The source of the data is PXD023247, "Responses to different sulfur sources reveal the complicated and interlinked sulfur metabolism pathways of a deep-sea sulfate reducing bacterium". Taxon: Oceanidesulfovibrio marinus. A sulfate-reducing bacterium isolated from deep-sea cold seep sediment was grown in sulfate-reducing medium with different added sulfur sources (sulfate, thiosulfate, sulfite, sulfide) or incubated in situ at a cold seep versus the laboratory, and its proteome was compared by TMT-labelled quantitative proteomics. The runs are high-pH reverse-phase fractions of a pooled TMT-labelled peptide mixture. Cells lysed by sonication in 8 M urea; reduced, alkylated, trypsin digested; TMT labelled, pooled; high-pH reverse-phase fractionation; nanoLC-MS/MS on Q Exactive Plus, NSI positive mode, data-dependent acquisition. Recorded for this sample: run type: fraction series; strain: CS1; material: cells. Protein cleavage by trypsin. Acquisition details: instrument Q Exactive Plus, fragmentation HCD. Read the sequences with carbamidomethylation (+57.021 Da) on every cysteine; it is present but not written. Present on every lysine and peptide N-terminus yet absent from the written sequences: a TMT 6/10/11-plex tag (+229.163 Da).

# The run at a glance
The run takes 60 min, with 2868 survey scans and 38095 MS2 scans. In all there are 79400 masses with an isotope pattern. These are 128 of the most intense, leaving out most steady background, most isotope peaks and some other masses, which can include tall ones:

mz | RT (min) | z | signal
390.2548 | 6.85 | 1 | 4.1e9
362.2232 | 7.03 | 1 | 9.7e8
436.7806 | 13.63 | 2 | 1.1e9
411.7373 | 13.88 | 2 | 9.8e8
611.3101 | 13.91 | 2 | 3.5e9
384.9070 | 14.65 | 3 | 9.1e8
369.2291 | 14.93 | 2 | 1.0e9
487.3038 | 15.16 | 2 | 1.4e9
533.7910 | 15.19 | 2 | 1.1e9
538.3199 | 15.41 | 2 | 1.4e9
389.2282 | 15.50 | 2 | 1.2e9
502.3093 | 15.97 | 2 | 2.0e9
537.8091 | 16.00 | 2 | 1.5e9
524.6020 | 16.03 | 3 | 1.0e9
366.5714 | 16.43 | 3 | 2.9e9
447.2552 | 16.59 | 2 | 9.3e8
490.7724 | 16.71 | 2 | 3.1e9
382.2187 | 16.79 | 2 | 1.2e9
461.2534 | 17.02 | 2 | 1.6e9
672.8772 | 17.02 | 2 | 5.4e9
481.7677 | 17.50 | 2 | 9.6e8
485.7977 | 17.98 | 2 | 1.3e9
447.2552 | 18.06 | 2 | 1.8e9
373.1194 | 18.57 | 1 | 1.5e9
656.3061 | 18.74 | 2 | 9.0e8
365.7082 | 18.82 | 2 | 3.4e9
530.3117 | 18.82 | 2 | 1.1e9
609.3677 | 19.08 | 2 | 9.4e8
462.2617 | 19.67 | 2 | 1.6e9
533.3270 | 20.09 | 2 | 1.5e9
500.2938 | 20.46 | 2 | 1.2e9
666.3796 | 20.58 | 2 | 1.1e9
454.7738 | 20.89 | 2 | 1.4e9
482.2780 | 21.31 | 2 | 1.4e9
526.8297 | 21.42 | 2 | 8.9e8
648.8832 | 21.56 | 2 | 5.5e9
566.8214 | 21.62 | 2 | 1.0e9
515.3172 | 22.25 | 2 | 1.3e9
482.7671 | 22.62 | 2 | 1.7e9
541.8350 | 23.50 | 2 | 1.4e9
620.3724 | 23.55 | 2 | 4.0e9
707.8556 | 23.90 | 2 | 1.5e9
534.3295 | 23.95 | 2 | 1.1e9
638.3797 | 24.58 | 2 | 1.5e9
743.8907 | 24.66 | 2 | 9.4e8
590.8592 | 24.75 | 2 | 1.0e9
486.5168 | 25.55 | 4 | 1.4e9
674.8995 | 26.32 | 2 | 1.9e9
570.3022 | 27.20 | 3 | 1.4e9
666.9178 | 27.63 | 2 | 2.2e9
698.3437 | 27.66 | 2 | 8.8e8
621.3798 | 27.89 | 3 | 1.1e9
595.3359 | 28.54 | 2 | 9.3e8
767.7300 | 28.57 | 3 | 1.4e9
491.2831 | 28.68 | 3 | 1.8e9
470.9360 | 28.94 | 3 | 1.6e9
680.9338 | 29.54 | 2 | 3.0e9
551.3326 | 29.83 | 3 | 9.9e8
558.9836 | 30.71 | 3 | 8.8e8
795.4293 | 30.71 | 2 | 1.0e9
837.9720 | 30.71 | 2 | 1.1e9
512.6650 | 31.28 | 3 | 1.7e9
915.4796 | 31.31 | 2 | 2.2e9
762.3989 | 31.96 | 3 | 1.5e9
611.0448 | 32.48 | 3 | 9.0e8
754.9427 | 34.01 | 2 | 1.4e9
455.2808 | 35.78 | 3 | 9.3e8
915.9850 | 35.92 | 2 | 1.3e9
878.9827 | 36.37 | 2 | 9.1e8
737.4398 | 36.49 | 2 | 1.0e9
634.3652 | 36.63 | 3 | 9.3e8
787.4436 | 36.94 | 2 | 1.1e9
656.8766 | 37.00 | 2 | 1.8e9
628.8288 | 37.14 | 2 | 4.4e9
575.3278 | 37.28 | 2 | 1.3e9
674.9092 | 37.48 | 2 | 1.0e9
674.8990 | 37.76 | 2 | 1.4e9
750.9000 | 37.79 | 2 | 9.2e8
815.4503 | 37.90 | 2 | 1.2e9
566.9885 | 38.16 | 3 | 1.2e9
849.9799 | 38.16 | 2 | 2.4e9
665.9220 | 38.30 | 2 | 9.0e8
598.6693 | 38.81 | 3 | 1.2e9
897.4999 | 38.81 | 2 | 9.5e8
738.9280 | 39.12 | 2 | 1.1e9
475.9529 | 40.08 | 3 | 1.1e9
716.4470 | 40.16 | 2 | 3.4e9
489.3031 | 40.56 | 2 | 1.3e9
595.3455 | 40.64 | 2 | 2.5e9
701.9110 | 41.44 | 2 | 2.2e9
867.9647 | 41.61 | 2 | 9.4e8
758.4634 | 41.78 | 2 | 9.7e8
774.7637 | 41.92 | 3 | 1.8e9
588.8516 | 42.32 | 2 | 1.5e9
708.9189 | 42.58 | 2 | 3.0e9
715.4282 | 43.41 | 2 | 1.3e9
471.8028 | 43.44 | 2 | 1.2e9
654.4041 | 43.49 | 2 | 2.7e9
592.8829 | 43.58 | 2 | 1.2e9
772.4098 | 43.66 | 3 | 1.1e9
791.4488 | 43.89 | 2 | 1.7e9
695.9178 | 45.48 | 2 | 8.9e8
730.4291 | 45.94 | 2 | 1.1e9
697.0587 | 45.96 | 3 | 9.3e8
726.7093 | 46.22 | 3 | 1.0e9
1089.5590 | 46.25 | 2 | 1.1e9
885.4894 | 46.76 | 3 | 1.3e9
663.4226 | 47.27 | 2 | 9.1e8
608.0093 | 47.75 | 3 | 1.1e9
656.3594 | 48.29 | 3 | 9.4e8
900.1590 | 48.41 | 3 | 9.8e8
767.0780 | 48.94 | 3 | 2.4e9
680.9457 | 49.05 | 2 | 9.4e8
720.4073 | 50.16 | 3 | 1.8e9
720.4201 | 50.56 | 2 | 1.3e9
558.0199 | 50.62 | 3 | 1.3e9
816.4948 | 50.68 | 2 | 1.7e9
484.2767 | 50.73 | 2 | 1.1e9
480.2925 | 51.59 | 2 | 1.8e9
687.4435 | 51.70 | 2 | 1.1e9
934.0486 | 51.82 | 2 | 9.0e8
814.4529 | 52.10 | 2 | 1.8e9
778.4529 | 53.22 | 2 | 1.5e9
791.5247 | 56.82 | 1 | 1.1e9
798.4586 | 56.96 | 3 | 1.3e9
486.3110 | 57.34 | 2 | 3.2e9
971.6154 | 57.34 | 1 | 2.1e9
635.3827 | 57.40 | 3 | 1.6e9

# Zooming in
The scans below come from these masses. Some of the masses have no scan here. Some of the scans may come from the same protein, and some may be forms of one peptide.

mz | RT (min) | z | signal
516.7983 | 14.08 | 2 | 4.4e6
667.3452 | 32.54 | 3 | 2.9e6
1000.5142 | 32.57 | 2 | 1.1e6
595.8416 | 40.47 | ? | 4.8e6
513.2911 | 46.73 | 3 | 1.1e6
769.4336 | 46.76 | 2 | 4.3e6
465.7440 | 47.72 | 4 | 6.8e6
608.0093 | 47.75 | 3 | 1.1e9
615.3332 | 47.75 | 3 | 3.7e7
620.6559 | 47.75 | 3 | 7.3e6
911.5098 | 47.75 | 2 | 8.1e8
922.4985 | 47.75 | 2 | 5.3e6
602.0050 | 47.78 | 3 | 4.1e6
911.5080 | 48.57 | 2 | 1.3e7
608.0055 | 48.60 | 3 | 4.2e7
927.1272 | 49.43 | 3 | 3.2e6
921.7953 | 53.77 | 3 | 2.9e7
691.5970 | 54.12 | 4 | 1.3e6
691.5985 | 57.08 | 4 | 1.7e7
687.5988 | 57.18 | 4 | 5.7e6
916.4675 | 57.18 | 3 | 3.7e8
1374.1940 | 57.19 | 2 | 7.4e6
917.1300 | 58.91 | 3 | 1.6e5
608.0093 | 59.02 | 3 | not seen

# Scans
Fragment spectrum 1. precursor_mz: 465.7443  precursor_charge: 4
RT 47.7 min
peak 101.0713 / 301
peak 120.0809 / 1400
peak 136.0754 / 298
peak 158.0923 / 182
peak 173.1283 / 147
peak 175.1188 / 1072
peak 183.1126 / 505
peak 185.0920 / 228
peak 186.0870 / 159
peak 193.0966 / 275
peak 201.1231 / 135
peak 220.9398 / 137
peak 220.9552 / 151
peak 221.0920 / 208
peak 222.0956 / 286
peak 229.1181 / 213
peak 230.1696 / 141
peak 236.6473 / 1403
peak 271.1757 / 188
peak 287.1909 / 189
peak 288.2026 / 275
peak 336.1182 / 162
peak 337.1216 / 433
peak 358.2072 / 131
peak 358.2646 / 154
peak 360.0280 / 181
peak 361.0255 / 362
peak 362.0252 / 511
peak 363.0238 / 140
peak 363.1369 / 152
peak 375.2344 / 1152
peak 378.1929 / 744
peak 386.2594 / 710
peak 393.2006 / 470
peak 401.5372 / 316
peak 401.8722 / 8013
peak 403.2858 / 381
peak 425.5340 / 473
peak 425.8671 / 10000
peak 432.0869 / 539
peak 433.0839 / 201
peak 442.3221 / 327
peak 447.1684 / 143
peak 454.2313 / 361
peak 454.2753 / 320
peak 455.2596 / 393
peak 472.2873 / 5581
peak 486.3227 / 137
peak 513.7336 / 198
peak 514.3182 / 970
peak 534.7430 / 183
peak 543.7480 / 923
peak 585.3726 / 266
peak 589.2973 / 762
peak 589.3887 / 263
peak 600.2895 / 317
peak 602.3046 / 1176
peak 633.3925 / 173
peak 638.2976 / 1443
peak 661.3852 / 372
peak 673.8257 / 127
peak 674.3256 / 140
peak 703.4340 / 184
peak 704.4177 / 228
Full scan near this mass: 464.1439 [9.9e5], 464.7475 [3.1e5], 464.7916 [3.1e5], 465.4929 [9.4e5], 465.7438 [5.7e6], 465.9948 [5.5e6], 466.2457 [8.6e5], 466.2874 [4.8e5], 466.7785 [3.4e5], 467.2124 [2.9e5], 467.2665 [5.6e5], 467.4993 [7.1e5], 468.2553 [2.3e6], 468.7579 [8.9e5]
Possible identities:
#1 GVQFIGAGYDIPSIR plus a calcium ion in place of two protons (+37.947 Da), site not determined (90%)
Identified fragments:
- y1, 175.1188
- y2, 288.2026
- y3, 375.2344
- y4, 472.2873
- y4²⁺, 236.6473
- y5, 585.3726
- y10²⁺, 543.7480
- y11²⁺, 600.2895
- y12²⁺, 673.8257
- b1, 287.1909
- b2, 386.2594
- b3, 514.3182
- b4, 661.3852
- y1-NH3, 158.0923
- y2-NH3, 271.1757
- y3-NH3, 358.2072
- y4-H2O, 454.2753
- y4-NH3, 455.2596
- y10-H2O²⁺, 534.7430
- a2, 358.2646
- a3, 486.3227
- a4, 633.3925
- int GAG, 186.0870
- immonium Q, 101.0713
- immonium F, 120.0809
- immonium Y, 136.0754
- cleaved tag, 230.1696
- y12²⁺ iso1, 674.3256

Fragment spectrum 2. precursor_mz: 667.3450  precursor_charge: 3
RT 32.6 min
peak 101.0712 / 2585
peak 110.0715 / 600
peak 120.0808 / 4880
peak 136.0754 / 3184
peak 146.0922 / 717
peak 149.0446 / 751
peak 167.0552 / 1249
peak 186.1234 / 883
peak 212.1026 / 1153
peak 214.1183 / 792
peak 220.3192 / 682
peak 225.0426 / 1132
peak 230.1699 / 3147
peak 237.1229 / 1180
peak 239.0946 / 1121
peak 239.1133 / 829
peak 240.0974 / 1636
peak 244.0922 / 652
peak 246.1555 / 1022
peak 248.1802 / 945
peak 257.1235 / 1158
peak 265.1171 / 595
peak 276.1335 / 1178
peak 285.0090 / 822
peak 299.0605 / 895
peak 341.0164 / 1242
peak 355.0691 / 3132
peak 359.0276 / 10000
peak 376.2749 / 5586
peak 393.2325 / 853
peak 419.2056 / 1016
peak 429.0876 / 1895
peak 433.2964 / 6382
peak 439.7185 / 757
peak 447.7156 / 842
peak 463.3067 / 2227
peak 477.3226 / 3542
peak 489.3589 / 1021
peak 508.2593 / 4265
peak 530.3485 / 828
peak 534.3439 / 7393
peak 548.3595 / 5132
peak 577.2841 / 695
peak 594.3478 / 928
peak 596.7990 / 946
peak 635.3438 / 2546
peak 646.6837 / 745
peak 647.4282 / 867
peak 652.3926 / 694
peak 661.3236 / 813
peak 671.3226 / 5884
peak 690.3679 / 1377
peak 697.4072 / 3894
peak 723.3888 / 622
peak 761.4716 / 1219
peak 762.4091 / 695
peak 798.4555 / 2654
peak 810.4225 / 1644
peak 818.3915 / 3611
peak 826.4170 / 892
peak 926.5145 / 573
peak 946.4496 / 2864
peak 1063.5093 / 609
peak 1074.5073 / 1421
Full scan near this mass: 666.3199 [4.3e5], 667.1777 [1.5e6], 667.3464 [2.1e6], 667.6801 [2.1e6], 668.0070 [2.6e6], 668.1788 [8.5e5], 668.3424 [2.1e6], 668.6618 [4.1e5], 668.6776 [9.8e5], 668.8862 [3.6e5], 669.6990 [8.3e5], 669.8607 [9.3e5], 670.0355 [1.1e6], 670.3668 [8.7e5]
Possible identities:
#1 YN(+0.98)YFQQQTYTGK (99%)
Identified fragments:
- y1, 376.2749
- y2, 433.2964
- y3, 534.3439
- y4, 697.4072
- y5, 798.4555
- y6, 926.5145
- b1, 393.2325
- b2, 508.2593
- b3, 671.3226
- b4, 818.3915
- b5, 946.4496
- b6, 1074.5073
- int TY-CO, 237.1229
- int QQ, 257.1235
- int TY, 265.1171
- int FQ, 276.1335
- immonium Q, 101.0712
- immonium F, 120.0808
- immonium Y, 136.0754
- cleaved tag, 230.1699

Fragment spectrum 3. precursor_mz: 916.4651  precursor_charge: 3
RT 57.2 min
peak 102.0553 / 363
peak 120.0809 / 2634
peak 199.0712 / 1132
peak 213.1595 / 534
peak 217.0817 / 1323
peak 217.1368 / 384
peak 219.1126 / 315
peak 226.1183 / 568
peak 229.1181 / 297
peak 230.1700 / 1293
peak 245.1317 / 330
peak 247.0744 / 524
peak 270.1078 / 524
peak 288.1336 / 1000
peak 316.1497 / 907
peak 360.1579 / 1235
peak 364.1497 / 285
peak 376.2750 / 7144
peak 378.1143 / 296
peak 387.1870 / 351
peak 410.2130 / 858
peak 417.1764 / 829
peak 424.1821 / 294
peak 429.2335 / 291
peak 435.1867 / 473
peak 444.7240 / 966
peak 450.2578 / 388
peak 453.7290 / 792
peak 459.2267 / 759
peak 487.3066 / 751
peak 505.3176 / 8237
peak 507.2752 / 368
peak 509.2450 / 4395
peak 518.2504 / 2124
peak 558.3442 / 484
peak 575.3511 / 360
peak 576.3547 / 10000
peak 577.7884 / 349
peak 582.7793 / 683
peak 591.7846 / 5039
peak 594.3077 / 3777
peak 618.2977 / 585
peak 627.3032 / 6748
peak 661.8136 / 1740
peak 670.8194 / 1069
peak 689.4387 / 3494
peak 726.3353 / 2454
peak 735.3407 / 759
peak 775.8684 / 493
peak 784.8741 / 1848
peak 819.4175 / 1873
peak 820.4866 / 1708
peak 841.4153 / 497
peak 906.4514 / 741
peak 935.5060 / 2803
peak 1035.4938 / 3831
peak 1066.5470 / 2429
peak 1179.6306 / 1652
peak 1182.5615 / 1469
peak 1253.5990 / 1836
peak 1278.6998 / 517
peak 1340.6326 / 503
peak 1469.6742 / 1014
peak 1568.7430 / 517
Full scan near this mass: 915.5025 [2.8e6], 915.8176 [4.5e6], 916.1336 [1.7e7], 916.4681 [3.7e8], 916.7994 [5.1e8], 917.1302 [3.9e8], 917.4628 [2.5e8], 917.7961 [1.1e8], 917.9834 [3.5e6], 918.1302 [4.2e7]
Possible identities:
#1 GYGSPQSEFASEVLMDMLAEK (99%)
Identified fragments:
- y1, 376.2750
- y2, 505.3176
- y3, 576.3547
- y4, 689.4387
- y5, 820.4866
- y6, 935.5060
- y7, 1066.5470
- y8, 1179.6306
- y9, 1278.6998
- b2, 450.2578
- b3, 507.2752
- b4, 594.3077
- b6, 819.4175
- b7, 906.4514
- b8, 1035.4938
- b9, 1182.5615
- b10, 1253.5990
- b11, 1340.6326
- b12, 1469.6742
- b13, 1568.7430
- y2-H2O, 487.3066
- y3-H2O, 558.3442
- int SE-H2O, 199.0712
- int VL, 213.1595
- int SE, 217.0817
- int LM-CO, 217.1368
- int FA, 219.1126
- int PQ, 226.1183
- int EV, 229.1181
- int LM, 245.1317
- int MD, 247.0744
- int SEV, 316.1497
- int LMD, 360.1579
- int SEF, 364.1497
- int MDM, 378.1143
- int ASEV, 387.1870
- int SEVL, 429.2335
- int SEFA, 435.1867
- int VLMD, 459.2267
- immonium E, 102.0553
- immonium F, 120.0809
- cleaved tag, 230.1700

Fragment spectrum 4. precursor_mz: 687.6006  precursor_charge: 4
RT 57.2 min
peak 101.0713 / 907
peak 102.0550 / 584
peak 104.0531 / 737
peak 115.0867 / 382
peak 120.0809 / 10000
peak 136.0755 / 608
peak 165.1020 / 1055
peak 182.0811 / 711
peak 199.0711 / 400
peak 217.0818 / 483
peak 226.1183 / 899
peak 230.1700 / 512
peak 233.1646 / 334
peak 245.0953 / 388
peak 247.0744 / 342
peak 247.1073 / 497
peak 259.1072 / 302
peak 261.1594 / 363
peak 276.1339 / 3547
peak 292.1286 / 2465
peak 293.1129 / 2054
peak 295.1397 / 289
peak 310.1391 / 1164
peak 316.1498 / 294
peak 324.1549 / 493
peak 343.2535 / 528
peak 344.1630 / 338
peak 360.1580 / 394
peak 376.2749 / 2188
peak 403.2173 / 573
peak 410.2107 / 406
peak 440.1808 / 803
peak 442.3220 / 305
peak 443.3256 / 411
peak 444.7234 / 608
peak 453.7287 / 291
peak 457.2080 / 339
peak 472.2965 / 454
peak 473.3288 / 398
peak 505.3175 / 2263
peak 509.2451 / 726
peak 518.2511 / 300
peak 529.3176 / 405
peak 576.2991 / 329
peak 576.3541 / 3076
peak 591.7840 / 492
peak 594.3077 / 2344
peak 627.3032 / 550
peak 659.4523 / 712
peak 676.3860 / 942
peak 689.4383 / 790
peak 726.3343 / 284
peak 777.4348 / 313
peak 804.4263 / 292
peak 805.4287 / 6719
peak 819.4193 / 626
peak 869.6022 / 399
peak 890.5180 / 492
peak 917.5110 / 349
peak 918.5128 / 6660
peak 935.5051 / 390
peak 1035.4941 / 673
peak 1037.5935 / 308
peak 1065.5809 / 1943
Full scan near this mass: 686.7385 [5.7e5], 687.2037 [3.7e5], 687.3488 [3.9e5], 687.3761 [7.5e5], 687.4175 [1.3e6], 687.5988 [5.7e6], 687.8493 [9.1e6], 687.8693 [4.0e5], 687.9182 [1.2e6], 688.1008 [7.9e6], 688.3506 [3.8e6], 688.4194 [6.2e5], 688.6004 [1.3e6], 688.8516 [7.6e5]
The same neutral mass as scan 3, in a different charge state and at about the same time. Shared peaks include that scan's b4, b6, b8, y1, y2, y3, y4 and y6.
Possible identities:
#1 GYGSPQSEFASEVLMDMLAEK (90%)
Identified fragments:
- y1, 376.2749
- y2, 505.3175
- y3, 576.3541
- y4, 689.4383
- y6, 935.5051
- b4, 594.3077
- b6, 819.4193
- b8, 1035.4941
- b4-H2O, 576.2991
- int SEV, 316.1498
- int LMD, 360.1580
- immonium Q, 101.0713
- immonium E, 102.0550
- immonium M, 104.0531
- immonium F, 120.0809
- immonium Y, 136.0755
- cleaved tag, 230.1700

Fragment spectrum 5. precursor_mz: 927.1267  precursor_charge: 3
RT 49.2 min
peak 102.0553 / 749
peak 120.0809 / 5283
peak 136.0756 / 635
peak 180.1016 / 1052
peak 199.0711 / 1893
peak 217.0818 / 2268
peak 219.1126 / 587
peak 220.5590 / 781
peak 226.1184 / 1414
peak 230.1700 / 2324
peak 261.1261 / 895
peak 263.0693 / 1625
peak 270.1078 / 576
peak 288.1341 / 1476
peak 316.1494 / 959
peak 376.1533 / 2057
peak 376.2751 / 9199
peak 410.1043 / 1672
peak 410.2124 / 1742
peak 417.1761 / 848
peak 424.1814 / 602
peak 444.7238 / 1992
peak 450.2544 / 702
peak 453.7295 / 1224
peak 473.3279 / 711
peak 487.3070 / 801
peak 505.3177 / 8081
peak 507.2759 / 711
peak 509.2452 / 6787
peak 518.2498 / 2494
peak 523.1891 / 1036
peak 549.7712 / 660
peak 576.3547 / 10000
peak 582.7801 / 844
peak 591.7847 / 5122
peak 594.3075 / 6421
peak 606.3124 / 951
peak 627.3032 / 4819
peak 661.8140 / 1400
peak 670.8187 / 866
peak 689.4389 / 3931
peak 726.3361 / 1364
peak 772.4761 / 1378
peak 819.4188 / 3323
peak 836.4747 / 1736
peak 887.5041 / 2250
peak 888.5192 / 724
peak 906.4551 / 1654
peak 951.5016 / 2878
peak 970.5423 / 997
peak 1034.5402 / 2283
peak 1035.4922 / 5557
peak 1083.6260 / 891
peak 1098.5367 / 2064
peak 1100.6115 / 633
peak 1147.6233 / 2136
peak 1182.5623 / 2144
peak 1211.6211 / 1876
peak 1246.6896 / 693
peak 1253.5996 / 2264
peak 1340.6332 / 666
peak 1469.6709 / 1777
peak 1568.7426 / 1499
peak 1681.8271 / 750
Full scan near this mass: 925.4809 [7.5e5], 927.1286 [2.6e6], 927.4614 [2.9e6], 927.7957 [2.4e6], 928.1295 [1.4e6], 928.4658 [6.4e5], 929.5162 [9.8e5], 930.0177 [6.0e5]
Compared with scan 3, this peptide measures about 31.98 Da heavier. Recurring here: that scan's b10, b11, b12, b13, y1, y2, y3 and y4. Moved by the same mass: that scan's y7 to 1098.5367, y8 to 1211.6211.
Possible identities:
#1 GYGSPQSEFASEVLM(+15.99)DM(+15.99)LAEK (99%)
Identified fragments:
- y1, 376.2751
- y2, 505.3177
- y3, 576.3547
- y4, 689.4389
- y5, 836.4747
- y6, 951.5016
- y7, 1098.5367
- y7²⁺, 549.7712
- y8, 1211.6211
- y8²⁺, 606.3124
- b2, 450.2544
- b3, 507.2759
- b4, 594.3075
- b6, 819.4188
- b7, 906.4551
- b8, 1035.4922
- b9, 1182.5623
- b10, 1253.5996
- b11, 1340.6332
- b12, 1469.6709
- b13, 1568.7426
- b14, 1681.8271
- y2-H2O, 487.3070
- y5-CH4SO, 772.4761
- y6-CH4SO, 887.5041
- y7-CH4SO, 1034.5402
- y8-CH4SO, 1147.6233
- y9-CH4SO, 1246.6896
- int SE-H2O, 199.0711
- int SE, 217.0818
- int FA, 219.1126
- int PQ, 226.1184
- int LM(+15.99), 261.1261
- int M(+15.99)D, 263.0693
- int SEV, 316.1494
- int LM(+15.99)D, 376.1533
- int M(+15.99)DM(+15.99), 410.1043
- int LM(+15.99)DM(+15.99), 523.1891
- immonium E, 102.0553
- immonium F, 120.0809
- immonium Y, 136.0756
- cleaved tag, 230.1700

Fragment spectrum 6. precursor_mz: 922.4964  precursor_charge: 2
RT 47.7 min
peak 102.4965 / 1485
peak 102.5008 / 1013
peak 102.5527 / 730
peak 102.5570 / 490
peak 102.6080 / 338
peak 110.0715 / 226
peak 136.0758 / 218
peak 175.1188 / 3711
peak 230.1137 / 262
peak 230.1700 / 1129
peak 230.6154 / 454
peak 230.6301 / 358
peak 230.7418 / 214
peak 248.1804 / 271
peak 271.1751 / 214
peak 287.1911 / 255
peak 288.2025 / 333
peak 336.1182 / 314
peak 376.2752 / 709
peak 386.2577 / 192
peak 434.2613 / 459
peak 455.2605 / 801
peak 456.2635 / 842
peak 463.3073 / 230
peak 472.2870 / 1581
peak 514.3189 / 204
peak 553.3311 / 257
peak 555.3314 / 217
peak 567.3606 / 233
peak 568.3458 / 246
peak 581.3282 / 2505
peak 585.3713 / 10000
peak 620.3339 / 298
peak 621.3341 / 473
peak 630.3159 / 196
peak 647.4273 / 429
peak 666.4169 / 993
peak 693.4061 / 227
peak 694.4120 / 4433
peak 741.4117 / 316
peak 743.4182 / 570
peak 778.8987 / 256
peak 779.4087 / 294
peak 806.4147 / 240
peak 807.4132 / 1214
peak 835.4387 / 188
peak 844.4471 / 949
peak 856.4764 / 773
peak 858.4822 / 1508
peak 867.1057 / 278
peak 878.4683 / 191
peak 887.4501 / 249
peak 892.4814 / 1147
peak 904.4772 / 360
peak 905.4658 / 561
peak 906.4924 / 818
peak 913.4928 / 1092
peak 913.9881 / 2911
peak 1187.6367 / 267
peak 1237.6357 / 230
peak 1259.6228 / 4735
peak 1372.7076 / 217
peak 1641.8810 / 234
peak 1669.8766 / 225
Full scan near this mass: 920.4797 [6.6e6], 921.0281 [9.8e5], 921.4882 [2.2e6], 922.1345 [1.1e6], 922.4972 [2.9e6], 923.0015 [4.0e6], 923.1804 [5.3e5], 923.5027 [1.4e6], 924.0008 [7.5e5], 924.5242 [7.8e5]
Against scan 1, this peptide measures about 15.97 Da lighter. Shared peaks include scan 1's b1, b2, b3, y1, y2, y4 and y5.
Possible identities:
#1 GVQFIGAGYDIPSIR and a sodium ion in place of a proton (+21.982 Da), position not fixed by the fragments (90%)
Identified fragments:
- y1, 175.1188
- y2, 288.2025
- y4, 472.2870
- y5, 585.3713
- y14²⁺, 779.4087
- b1, 287.1911
- b2, 386.2577
- b3, 514.3189
- b10, 1259.6228
- b11, 1372.7076
- b14, 1669.8766
- y2-NH3, 271.1751
- y4-NH3, 455.2605
- y5-H2O, 567.3606
- y5-NH3, 568.3458
- a14, 1641.8810
- prec-H2O²⁺, 913.4928
- prec-NH3²⁺, 913.9881
- immonium Y, 136.0758
- cleaved tag, 230.1700

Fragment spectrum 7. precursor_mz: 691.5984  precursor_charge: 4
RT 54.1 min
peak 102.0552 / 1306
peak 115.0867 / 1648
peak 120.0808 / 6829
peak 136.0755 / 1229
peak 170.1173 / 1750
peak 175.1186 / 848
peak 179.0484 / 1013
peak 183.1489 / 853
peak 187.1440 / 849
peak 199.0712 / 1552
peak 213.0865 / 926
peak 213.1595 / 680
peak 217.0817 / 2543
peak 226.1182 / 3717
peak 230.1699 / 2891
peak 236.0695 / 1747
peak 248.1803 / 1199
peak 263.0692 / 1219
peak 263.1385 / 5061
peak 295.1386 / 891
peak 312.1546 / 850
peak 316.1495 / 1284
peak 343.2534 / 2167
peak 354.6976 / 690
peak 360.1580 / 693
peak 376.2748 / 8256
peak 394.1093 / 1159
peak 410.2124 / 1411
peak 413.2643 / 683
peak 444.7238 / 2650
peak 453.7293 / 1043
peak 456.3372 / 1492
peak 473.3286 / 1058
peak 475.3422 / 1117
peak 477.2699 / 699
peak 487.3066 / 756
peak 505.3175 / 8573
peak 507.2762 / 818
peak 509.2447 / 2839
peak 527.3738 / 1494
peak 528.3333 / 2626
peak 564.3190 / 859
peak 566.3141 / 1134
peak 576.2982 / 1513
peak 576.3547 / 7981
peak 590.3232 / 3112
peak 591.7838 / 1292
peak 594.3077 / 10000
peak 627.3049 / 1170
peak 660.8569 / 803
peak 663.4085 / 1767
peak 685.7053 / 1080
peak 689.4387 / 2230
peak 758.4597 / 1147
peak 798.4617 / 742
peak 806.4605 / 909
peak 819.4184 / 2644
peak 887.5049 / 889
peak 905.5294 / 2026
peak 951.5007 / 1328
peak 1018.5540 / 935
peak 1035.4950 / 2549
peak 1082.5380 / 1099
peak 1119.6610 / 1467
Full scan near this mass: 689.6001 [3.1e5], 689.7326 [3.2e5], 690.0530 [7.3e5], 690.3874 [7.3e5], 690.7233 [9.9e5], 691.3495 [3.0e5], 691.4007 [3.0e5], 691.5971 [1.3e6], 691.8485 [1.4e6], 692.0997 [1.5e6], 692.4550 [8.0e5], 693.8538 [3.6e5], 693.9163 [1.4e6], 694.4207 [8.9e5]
Against scan 5, the neutral mass is about 15.99 Da lighter. The peaks in common include scan 5's b4, b6, b8, y1, y2, y3, y4 and y6. Shifted by that mass: scan 5's y7 to 1082.5380.
Possible identities:
#1 GYGSPQSEFASEVLMDM(+15.99)LAEK (95%)
Identified fragments:
- y1, 376.2748
- y2, 505.3175
- y3, 576.3547
- y4, 689.4387
- y6, 951.5007
- y7, 1082.5380
- b3, 507.2762
- b4, 594.3077
- b6, 819.4184
- b8, 1035.4950
- y2-H2O, 487.3066
- y6-CH4SO, 887.5049
- b4-H2O, 576.2982
- a4, 566.3141
- int SE-H2O, 199.0712
- int VL, 213.1595
- int SE, 217.0817
- int PQ, 226.1182
- int DM(+15.99), 263.0692
- int SEV, 316.1495
- int LMD, 360.1580
- int MDM(+15.99), 394.1093
- immonium E, 102.0552
- immonium F, 120.0808
- immonium Y, 136.0755
- cleaved tag, 230.1699

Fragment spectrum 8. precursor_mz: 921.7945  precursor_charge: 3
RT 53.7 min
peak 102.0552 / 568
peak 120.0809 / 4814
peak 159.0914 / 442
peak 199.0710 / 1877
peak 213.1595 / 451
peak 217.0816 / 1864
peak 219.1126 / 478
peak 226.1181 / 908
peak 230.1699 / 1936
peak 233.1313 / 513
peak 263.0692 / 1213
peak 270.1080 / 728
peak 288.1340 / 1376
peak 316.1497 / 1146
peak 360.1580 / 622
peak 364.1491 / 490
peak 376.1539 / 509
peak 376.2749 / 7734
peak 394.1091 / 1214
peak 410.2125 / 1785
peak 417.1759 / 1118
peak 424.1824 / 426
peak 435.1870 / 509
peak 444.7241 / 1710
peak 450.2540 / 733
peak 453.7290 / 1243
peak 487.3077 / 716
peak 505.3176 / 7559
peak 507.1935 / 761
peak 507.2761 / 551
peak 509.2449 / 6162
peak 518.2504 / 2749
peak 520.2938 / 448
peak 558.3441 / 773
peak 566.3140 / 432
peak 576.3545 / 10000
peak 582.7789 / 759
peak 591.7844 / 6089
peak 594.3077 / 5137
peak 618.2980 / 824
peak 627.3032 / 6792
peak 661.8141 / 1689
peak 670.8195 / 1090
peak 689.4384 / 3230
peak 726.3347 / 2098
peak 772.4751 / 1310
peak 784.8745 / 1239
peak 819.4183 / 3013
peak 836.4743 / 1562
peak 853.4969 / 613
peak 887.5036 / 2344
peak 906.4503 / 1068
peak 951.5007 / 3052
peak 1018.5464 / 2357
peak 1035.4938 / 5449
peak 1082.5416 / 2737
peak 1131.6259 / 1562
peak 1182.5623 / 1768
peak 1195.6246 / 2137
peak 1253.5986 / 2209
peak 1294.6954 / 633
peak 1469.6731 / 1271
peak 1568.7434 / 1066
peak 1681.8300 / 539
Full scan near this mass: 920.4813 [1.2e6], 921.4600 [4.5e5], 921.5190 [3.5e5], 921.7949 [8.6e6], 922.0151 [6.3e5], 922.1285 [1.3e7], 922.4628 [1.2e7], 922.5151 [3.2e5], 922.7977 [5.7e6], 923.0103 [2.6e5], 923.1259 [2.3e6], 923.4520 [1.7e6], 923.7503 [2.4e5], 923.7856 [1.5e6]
The same neutral mass as scan 7, at another charge and at about the same time. Shared peaks include scan 7's b6, b8, y1, y2, y3, y4, y6 and y7.
Possible identities:
#1 GYGSPQSEFASEVLMDM(+15.99)LAEK (99%)
Identified fragments:
- y1, 376.2749
- y2, 505.3176
- y3, 576.3545
- y4, 689.4384
- y5, 836.4743
- y6, 951.5007
- y7, 1082.5416
- y8, 1195.6246
- y9, 1294.6954
- b2, 450.2540
- b3, 507.2761
- b4, 594.3077
- b6, 819.4183
- b7, 906.4503
- b8, 1035.4938
- b9, 1182.5623
- b10, 1253.5986
- b12, 1469.6731
- b13, 1568.7434
- b14, 1681.8300
- y2-H2O, 487.3077
- y3-H2O, 558.3441
- y5-CH4SO, 772.4751
- y6-CH4SO, 887.5036
- y7-CH4SO, 1018.5464
- y8-CH4SO, 1131.6259
- a4, 566.3140
- int SE-H2O, 199.0710
- int VL, 213.1595
- int SE, 217.0816
- int FA, 219.1126
- int PQ, 226.1181
- int DM(+15.99), 263.0692
- int SEV, 316.1497
- int LMD, 360.1580
- int SEF, 364.1491
- int DM(+15.99)L, 376.1539
- int MDM(+15.99), 394.1091
- int SEFA, 435.1870
- int LMDM(+15.99), 507.1935
- immonium E, 102.0552
- immonium F, 120.0809
- cleaved tag, 230.1699

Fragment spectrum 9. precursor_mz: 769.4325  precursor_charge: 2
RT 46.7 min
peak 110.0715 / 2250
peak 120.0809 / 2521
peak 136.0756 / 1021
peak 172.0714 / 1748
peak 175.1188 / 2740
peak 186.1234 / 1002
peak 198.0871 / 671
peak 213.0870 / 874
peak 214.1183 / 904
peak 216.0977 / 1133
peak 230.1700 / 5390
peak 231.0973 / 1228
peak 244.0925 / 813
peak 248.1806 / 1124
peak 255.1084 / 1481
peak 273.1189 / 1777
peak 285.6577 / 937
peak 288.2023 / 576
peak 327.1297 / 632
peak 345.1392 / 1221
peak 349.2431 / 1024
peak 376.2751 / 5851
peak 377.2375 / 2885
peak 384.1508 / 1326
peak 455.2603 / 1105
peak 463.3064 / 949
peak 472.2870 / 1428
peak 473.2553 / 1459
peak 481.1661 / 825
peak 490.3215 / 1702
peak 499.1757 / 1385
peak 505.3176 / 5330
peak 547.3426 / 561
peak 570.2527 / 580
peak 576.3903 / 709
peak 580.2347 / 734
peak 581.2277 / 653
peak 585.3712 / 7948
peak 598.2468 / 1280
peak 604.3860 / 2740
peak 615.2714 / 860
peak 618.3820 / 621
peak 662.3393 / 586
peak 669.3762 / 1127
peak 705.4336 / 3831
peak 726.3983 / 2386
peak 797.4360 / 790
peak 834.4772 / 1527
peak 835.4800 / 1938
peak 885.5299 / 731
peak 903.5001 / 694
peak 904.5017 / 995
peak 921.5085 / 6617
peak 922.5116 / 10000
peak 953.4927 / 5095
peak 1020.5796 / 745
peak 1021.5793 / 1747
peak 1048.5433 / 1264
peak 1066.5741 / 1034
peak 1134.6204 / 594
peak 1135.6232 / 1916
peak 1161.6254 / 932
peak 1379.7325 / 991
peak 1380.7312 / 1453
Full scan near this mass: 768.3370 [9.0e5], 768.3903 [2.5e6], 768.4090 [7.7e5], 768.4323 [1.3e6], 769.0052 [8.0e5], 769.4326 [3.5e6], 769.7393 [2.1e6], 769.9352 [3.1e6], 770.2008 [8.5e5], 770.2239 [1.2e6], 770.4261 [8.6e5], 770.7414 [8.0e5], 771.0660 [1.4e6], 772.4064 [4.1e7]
Against scan 6, this peptide measures about 306.13 Da lighter. Shared peaks include that scan's y1, y2, y4 and y5. Shifted by that mass: scan 6's b10 to 953.4927 (b7 here), b11 to 1066.5741 (b8 here).
Possible identities:
#1 FIGAGYDIPSIR (99%)
Identified fragments:
- y1, 175.1188
- y2, 288.2023
- y4, 472.2870
- y5, 585.3712
- y10, 1048.5433
- y11, 1161.6254
- b1, 377.2375
- b2, 490.3215
- b3, 547.3426
- b4, 618.3820
- b7, 953.4927
- b8, 1066.5741
- y4-NH3, 455.2603
- a1, 349.2431
- immonium F, 120.0809
- immonium Y, 136.0756
- cleaved tag, 230.1700

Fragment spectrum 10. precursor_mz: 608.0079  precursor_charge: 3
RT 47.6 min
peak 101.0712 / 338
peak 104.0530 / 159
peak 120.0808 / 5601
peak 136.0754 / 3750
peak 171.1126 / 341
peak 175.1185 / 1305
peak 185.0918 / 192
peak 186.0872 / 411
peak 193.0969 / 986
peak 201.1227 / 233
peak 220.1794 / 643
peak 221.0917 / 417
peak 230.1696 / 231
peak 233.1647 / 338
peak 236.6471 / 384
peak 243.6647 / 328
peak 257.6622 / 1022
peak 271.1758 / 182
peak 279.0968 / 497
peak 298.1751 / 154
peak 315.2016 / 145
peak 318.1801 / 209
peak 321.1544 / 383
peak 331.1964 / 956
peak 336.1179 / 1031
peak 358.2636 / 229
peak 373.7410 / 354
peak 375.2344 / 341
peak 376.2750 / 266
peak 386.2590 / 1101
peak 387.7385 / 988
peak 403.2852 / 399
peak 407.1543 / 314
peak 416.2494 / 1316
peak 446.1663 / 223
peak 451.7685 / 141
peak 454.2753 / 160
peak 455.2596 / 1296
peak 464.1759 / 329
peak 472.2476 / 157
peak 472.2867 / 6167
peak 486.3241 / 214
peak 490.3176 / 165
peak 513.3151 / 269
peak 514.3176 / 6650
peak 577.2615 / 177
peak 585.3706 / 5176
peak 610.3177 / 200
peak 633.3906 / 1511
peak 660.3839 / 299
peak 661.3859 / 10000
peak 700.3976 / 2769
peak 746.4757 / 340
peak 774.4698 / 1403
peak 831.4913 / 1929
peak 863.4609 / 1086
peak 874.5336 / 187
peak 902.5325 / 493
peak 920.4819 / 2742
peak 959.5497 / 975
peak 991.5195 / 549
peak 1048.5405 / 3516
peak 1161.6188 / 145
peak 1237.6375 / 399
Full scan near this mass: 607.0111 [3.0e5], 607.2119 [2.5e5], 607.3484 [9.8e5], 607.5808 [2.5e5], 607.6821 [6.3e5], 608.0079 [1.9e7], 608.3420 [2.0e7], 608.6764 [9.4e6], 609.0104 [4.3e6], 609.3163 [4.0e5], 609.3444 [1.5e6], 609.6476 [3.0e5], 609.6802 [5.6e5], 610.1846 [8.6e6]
Relative to scan 6, the neutral mass is about 21.98 Da lighter. Shared peaks include scan 6's b2, b3, y1, y4 and y5. Moved by the same mass: that scan's b10 to 1237.6375.
Possible identities:
#1 GVQFIGAGYDIPSIR (99%)
Identified fragments:
- y1, 175.1185
- y3, 375.2344
- y4, 472.2867
- y4²⁺, 236.6471
- y5, 585.3706
- y6, 700.3976
- y7, 863.4609
- y8, 920.4819
- y9, 991.5195
- y10, 1048.5405
- y11, 1161.6188
- b2, 386.2590
- b3, 514.3176
- b4, 661.3859
- b5, 774.4698
- b6, 831.4913
- b7, 902.5325
- b8, 959.5497
- b10, 1237.6375
- y2-NH3, 271.1758
- y4-H2O, 454.2753
- y4-NH3, 455.2596
- a2, 358.2636
- a3, 486.3241
- a4, 633.3906
- a5, 746.4757
- a7, 874.5336
- int IG, 171.1126
- int PS, 185.0918
- int GAG, 186.0872
- int GY-CO, 193.0969
- int SI, 201.1227
- int GY, 221.0917
- int YD, 279.0968
- int IPS, 298.1751
- int FIG, 318.1801
- int GYD, 336.1179
- int AGYD, 407.1543
- immonium Q, 101.0712
- immonium F, 120.0808
- immonium Y, 136.0754
- cleaved tag, 230.1696

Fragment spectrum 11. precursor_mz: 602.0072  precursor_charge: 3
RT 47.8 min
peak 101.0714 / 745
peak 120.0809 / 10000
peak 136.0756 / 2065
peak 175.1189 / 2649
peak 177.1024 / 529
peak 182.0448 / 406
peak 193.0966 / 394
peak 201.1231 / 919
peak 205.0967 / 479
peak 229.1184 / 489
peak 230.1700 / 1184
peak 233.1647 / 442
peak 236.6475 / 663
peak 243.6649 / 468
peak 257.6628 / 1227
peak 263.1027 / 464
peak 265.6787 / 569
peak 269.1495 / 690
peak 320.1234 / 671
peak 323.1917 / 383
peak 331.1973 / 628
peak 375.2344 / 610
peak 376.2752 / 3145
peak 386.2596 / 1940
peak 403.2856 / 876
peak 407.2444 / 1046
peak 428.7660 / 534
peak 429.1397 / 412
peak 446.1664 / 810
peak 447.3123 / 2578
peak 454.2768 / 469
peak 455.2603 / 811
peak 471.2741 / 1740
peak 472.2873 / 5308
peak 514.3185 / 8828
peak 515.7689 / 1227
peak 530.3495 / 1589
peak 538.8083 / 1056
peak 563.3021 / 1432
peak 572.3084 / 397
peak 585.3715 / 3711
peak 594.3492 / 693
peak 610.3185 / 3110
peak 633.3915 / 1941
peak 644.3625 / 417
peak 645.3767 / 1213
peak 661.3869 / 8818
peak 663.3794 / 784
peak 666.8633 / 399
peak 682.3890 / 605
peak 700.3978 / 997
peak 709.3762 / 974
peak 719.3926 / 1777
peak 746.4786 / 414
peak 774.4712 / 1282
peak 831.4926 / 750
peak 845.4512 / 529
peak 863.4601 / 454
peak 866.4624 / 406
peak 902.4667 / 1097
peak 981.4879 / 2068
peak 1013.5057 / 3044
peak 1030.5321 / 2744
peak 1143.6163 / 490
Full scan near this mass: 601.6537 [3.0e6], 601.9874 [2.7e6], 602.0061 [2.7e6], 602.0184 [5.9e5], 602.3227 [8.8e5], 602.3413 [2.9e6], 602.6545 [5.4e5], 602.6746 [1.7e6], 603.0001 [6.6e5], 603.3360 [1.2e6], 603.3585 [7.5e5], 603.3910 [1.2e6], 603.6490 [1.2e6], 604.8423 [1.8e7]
Possible identities: none found

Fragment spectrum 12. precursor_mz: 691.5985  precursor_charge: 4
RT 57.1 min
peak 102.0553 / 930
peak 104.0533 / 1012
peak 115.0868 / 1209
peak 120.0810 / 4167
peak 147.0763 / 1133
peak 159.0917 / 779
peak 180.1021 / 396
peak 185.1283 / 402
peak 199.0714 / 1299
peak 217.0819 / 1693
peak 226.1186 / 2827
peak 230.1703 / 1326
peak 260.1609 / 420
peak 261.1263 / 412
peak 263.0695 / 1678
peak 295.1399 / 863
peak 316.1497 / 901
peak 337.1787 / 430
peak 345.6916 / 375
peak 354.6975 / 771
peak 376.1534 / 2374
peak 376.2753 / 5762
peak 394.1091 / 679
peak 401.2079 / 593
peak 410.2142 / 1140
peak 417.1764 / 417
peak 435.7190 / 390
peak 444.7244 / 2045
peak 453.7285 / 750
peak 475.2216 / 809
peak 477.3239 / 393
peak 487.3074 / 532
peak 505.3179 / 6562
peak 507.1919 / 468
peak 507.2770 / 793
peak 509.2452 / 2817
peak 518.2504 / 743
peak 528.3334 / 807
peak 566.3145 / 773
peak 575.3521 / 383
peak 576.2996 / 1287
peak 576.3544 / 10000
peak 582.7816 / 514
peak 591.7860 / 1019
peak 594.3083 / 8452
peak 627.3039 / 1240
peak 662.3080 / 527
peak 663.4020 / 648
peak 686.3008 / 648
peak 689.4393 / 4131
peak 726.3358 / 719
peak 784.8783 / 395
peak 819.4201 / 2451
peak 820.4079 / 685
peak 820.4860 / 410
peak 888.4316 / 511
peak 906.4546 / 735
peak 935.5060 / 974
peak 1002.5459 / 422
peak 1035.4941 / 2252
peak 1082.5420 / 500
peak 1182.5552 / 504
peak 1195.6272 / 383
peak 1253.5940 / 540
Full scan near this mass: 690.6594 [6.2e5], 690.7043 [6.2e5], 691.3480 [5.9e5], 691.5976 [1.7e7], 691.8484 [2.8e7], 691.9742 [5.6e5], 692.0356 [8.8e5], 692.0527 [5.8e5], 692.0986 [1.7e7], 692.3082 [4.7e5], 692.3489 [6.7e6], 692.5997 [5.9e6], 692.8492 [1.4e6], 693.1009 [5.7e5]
Same precursor as scan 7, but 3 min later. A modification may sit on another residue here, which would move the fragments between the two sites. Recurring here: that scan's b4, b6, b8, y1, y2, y3, y4 and y7.
Possible identities:
#1 GYGSPQSEFASEVLM(+15.99)DMLAEK (98%)
Identified fragments:
- y1, 376.2753
- y2, 505.3179
- y3, 576.3544
- y4, 689.4393
- y5, 820.4860
- y6, 935.5060
- y7, 1082.5420
- y8, 1195.6272
- b3, 507.2770
- b4, 594.3083
- b6, 819.4201
- b7, 906.4546
- b8, 1035.4941
- b9, 1182.5552
- b10, 1253.5940
- y2-H2O, 487.3074
- b4-H2O, 576.2996
- a4, 566.3145
- int LA, 185.1283
- int SE-H2O, 199.0714
- int SE, 217.0819
- int PQ, 226.1186
- int LM(+15.99), 261.1263
- int M(+15.99)D, 263.0695
- int SEV, 316.1497
- int LM(+15.99)D, 376.1534
- int M(+15.99)DM, 394.1091
- int VLM(+15.99)D, 475.2216
- int LM(+15.99)DM, 507.1919
- immonium E, 102.0553
- immonium M, 104.0533
- immonium F, 120.0810
- cleaved tag, 230.1703

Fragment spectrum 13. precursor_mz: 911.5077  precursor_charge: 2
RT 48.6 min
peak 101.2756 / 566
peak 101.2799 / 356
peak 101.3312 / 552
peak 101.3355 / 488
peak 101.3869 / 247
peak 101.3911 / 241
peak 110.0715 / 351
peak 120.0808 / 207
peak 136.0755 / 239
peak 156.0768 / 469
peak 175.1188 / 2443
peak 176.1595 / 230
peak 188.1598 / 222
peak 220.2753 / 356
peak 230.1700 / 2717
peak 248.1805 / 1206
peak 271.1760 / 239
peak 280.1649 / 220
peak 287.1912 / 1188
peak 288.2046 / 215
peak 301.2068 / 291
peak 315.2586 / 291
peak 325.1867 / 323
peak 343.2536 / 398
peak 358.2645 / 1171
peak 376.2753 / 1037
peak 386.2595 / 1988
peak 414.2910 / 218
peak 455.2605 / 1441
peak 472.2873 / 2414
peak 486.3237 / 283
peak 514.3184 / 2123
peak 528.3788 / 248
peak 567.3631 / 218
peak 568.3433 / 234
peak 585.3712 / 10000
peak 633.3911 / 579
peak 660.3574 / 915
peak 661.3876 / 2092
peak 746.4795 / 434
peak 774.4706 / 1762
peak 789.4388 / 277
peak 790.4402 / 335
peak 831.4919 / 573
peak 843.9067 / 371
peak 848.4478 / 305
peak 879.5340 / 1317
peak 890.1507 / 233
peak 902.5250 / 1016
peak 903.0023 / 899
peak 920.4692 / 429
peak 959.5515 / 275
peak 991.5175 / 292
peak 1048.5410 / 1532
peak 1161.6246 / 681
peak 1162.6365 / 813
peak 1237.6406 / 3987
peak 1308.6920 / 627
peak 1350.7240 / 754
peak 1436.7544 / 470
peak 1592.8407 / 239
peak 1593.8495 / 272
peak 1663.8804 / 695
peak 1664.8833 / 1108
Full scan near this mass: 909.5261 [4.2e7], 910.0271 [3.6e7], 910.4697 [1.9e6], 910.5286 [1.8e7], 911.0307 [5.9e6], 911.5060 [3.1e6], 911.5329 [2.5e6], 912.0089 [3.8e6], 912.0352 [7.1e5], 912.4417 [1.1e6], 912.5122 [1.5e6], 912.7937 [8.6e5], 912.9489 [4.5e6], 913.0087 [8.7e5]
The same neutral mass as scan 10, in a different charge state. The peaks in common include that scan's b8, b10, y1, y4, y5, y9, y10 and y11.
Possible identities:
#1 GVQFIGAGYDIPSIR (99%)
Identified fragments:
- y1, 175.1188
- y2, 288.2046
- y4, 472.2873
- y5, 585.3712
- y9, 991.5175
- y10, 1048.5410
- y11, 1161.6246
- y12, 1308.6920
- y13, 1436.7544
- b1, 287.1912
- b2, 386.2595
- b3, 514.3184
- b4, 661.3876
- b5, 774.4706
- b6, 831.4919
- b7, 902.5250
- b8, 959.5515
- b10, 1237.6406
- b11, 1350.7240
- y2-NH3, 271.1760
- y4-NH3, 455.2605
- y5-H2O, 567.3631
- y5-NH3, 568.3433
- a2, 358.2645
- a3, 486.3237
- a4, 633.3911
- a5, 746.4795
- immonium F, 120.0808
- immonium Y, 136.0755
- cleaved tag, 230.1700
- y11 iso1, 1162.6365

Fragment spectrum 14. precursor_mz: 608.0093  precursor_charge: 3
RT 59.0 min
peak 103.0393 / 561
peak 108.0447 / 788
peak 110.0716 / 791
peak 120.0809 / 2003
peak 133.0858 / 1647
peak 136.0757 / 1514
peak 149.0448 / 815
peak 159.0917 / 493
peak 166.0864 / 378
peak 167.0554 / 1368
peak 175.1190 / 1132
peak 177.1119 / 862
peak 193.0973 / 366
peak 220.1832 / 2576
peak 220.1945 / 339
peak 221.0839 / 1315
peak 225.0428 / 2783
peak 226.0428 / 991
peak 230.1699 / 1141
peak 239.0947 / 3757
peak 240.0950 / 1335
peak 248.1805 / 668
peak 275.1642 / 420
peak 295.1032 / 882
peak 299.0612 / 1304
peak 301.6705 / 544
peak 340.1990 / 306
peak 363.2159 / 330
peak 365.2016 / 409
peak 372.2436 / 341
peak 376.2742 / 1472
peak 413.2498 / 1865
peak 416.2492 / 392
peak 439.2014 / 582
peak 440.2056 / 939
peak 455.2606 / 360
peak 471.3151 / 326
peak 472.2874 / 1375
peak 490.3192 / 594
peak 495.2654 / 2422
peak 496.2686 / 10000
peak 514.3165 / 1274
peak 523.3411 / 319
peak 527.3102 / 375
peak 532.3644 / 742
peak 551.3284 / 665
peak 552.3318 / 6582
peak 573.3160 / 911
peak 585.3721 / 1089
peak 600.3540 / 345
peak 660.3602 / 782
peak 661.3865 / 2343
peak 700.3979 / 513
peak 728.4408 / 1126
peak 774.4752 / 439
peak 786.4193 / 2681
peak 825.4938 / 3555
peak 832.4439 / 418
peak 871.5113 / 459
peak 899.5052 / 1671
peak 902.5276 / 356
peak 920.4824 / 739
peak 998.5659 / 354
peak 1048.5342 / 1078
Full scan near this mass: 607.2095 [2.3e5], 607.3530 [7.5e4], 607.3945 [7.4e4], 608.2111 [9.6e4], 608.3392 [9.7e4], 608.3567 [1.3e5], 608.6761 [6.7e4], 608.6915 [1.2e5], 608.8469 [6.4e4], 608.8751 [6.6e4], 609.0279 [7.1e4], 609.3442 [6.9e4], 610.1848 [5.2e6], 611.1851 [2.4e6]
Same precursor as scan 10, but 11 min later. Recurring here: that scan's b5, b7, y1, y4, y5, y6, y8 and y10.
Possible identities:
#1 GVQFIGAGYDIPSIR (99%)
Identified fragments:
- y1, 175.1190
- y4, 472.2874
- y5, 585.3721
- y6, 700.3979
- y8, 920.4824
- y9²⁺, 496.2686
- y10, 1048.5342
- b3, 514.3165
- b4, 661.3865
- b5, 774.4752
- b7, 902.5276
- y4-NH3, 455.2606
- immonium F, 120.0809
- immonium Y, 136.0757
- cleaved tag, 230.1699

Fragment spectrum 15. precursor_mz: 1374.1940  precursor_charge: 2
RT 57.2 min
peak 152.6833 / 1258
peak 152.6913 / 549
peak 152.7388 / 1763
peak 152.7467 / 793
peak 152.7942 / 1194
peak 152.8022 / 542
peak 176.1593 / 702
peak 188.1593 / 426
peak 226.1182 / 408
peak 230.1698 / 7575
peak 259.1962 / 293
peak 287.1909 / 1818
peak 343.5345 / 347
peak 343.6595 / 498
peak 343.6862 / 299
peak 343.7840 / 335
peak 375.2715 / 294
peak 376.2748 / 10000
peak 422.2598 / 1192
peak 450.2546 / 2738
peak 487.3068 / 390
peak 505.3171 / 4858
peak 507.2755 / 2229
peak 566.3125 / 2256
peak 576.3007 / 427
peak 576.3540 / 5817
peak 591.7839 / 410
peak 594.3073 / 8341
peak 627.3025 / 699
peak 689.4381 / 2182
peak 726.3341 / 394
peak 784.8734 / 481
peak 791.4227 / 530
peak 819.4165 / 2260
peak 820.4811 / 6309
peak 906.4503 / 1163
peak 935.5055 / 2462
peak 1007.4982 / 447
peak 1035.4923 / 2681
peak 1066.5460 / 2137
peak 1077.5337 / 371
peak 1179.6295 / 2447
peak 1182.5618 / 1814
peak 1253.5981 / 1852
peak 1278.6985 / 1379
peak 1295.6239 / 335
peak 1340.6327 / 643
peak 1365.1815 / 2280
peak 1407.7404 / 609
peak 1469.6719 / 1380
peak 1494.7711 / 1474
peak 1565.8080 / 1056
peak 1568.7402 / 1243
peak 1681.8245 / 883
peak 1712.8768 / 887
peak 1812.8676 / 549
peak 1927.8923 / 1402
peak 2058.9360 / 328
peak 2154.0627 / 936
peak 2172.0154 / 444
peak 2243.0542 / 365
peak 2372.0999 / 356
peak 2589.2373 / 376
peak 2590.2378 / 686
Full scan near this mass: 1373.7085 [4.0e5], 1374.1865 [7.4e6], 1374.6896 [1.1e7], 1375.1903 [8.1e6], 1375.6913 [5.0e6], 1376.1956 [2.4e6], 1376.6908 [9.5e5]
Same neutral mass as scan 3, at another charge and at about the same time. Recurring here: scan 3's y2, y3, y4, y5, y6, y7, y8 and y9.
Possible identities:
#1 GYGSPQSEFASEVLMDMLAEK (99%)
Identified fragments:
- y1, 376.2748
- y2, 505.3171
- y3, 576.3540
- y4, 689.4381
- y5, 820.4811
- y6, 935.5055
- y7, 1066.5460
- y8, 1179.6295
- y9, 1278.6985
- y10, 1407.7404
- y11, 1494.7711
- y12, 1565.8080
- y13, 1712.8768
- y17, 2154.0627
- y17²⁺, 1077.5337
- b1, 287.1909
- b2, 450.2546
- b3, 507.2755
- b4, 594.3073
- b6, 819.4165
- b7, 906.4503
- b8, 1035.4923
- b9, 1182.5618
- b10, 1253.5981
- b11, 1340.6327
- b12, 1469.6719
- b13, 1568.7402
- b14, 1681.8245
- b15, 1812.8676
- b16, 1927.8923
- b17, 2058.9360
- b18, 2172.0154
- b19, 2243.0542
- b20, 2372.0999
- y2-H2O, 487.3068
- b4-H2O, 576.3007
- a1, 259.1962
- a2, 422.2598
- a4, 566.3125
- a6, 791.4227
- a8, 1007.4982
- prec-H2O²⁺, 1365.1815
- int PQ, 226.1182
- cleaved tag, 230.1698

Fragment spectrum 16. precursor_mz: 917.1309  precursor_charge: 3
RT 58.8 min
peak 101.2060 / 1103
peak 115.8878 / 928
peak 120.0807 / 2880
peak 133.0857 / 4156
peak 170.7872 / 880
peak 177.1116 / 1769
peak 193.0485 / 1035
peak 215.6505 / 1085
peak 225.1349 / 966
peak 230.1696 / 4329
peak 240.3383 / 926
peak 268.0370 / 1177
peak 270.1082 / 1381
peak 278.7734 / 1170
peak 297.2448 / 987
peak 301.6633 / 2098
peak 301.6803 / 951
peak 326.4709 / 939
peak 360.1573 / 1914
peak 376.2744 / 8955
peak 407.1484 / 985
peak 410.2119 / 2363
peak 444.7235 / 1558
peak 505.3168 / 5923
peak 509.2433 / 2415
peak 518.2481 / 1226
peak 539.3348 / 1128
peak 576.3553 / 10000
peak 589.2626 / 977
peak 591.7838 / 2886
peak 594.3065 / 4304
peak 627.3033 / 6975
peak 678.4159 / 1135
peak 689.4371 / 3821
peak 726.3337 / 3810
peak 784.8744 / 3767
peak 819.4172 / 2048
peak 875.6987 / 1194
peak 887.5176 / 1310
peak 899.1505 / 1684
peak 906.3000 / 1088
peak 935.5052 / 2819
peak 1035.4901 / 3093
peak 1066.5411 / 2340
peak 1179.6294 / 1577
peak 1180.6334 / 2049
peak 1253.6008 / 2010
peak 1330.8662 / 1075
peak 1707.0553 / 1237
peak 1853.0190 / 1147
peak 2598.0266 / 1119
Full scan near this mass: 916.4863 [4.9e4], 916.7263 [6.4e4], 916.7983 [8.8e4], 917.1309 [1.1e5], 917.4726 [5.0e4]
Possible identities:
#1 GYGSPQSEFASEVLMDMLAEK via the M+2 peak (99%)
Identified fragments:
- y1, 376.2744
- y2, 505.3168
- y3, 576.3553
- y4, 689.4371
- y6, 935.5052
- y7, 1066.5411
- y8, 1179.6294
- b4, 594.3065
- b6, 819.4172
- b8, 1035.4901
- b10, 1253.6008
- int LMD, 360.1573
- int PQSEF, 589.2626
- immonium F, 120.0807
- cleaved tag, 230.1696
- y8 iso1, 1180.6334

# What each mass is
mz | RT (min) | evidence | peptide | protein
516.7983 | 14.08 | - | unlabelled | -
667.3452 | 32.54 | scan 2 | YN(+0.98)YFQQQTYTGK | 2Fe-2S iron-sulfur cluster binding domain-containing protein (A0ABX6NH41)
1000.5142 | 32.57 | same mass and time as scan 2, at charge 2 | YN(+0.98)YFQQQTYTGK | 2Fe-2S iron-sulfur cluster binding domain-containing protein (A0ABX6NH41)
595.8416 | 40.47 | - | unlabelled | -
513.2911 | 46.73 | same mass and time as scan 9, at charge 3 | FIGAGYDIPSIR | 2Fe-2S iron-sulfur cluster binding domain-containing protein (A0ABX6NH41)
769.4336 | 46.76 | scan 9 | FIGAGYDIPSIR | 2Fe-2S iron-sulfur cluster binding domain-containing protein (A0ABX6NH41)
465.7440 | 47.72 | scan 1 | GVQFIGAGYDIPSIR with a calcium ion in place of two protons (+37.947 Da) (unlocalised) | 2Fe-2S iron-sulfur cluster binding domain-containing protein (A0ABX6NH41)
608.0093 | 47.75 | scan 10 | GVQFIGAGYDIPSIR | 2Fe-2S iron-sulfur cluster binding domain-containing protein (A0ABX6NH41)
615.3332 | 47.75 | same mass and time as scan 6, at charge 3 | GVQFIGAGYDIPSIR + a sodium ion in place of a proton (+21.982 Da) (site open) | 2Fe-2S iron-sulfur cluster binding domain-containing protein (A0ABX6NH41)
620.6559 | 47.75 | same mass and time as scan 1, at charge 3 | GVQFIGAGYDIPSIR, carrying a calcium ion in place of two protons (+37.947 Da) at an undetermined site | 2Fe-2S iron-sulfur cluster binding domain-containing protein (A0ABX6NH41)
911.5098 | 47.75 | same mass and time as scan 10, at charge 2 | GVQFIGAGYDIPSIR | 2Fe-2S iron-sulfur cluster binding domain-containing protein (A0ABX6NH41)
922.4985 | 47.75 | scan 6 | GVQFIGAGYDIPSIR and a sodium ion in place of a proton (+21.982 Da), position not fixed by the fragments | 2Fe-2S iron-sulfur cluster binding domain-containing protein (A0ABX6NH41)
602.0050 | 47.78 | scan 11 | unlabelled | -
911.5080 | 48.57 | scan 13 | GVQFIGAGYDIPSIR | 2Fe-2S iron-sulfur cluster binding domain-containing protein (A0ABX6NH41)
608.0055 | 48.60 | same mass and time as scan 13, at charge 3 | GVQFIGAGYDIPSIR | 2Fe-2S iron-sulfur cluster binding domain-containing protein (A0ABX6NH41)
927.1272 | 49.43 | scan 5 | GYGSPQSEFASEVLM(+15.99)DM(+15.99)LAEK | 2Fe-2S iron-sulfur cluster binding domain-containing protein (A0ABX6NH41)
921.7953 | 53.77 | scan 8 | GYGSPQSEFASEVLMDM(+15.99)LAEK | 2Fe-2S iron-sulfur cluster binding domain-containing protein (A0ABX6NH41)
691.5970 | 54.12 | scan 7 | GYGSPQSEFASEVLMDM(+15.99)LAEK | 2Fe-2S iron-sulfur cluster binding domain-containing protein (A0ABX6NH41)
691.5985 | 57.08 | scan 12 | GYGSPQSEFASEVLM(+15.99)DMLAEK | 2Fe-2S iron-sulfur cluster binding domain-containing protein (A0ABX6NH41)
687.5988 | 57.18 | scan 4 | GYGSPQSEFASEVLMDMLAEK | 2Fe-2S iron-sulfur cluster binding domain-containing protein (A0ABX6NH41)
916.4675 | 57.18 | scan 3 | GYGSPQSEFASEVLMDMLAEK | 2Fe-2S iron-sulfur cluster binding domain-containing protein (A0ABX6NH41)
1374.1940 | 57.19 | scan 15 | GYGSPQSEFASEVLMDMLAEK | 2Fe-2S iron-sulfur cluster binding domain-containing protein (A0ABX6NH41)
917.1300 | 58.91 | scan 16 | GYGSPQSEFASEVLMDMLAEK via the M+2 peak | 2Fe-2S iron-sulfur cluster binding domain-containing protein (A0ABX6NH41)
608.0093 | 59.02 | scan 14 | GVQFIGAGYDIPSIR | 2Fe-2S iron-sulfur cluster binding domain-containing protein (A0ABX6NH41)

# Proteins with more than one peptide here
- Scans 1, 2, 3, 4, 5, 6, 7, 8, 9, 10, 12, 13, 14, 15 and 16: 4 peptides of 2Fe-2S iron-sulfur cluster binding domain-containing protein (E8L03_11880, A0ABX6NH41). These scans cover residues 448-459, 502-516 and 534-554 of its 907 residues.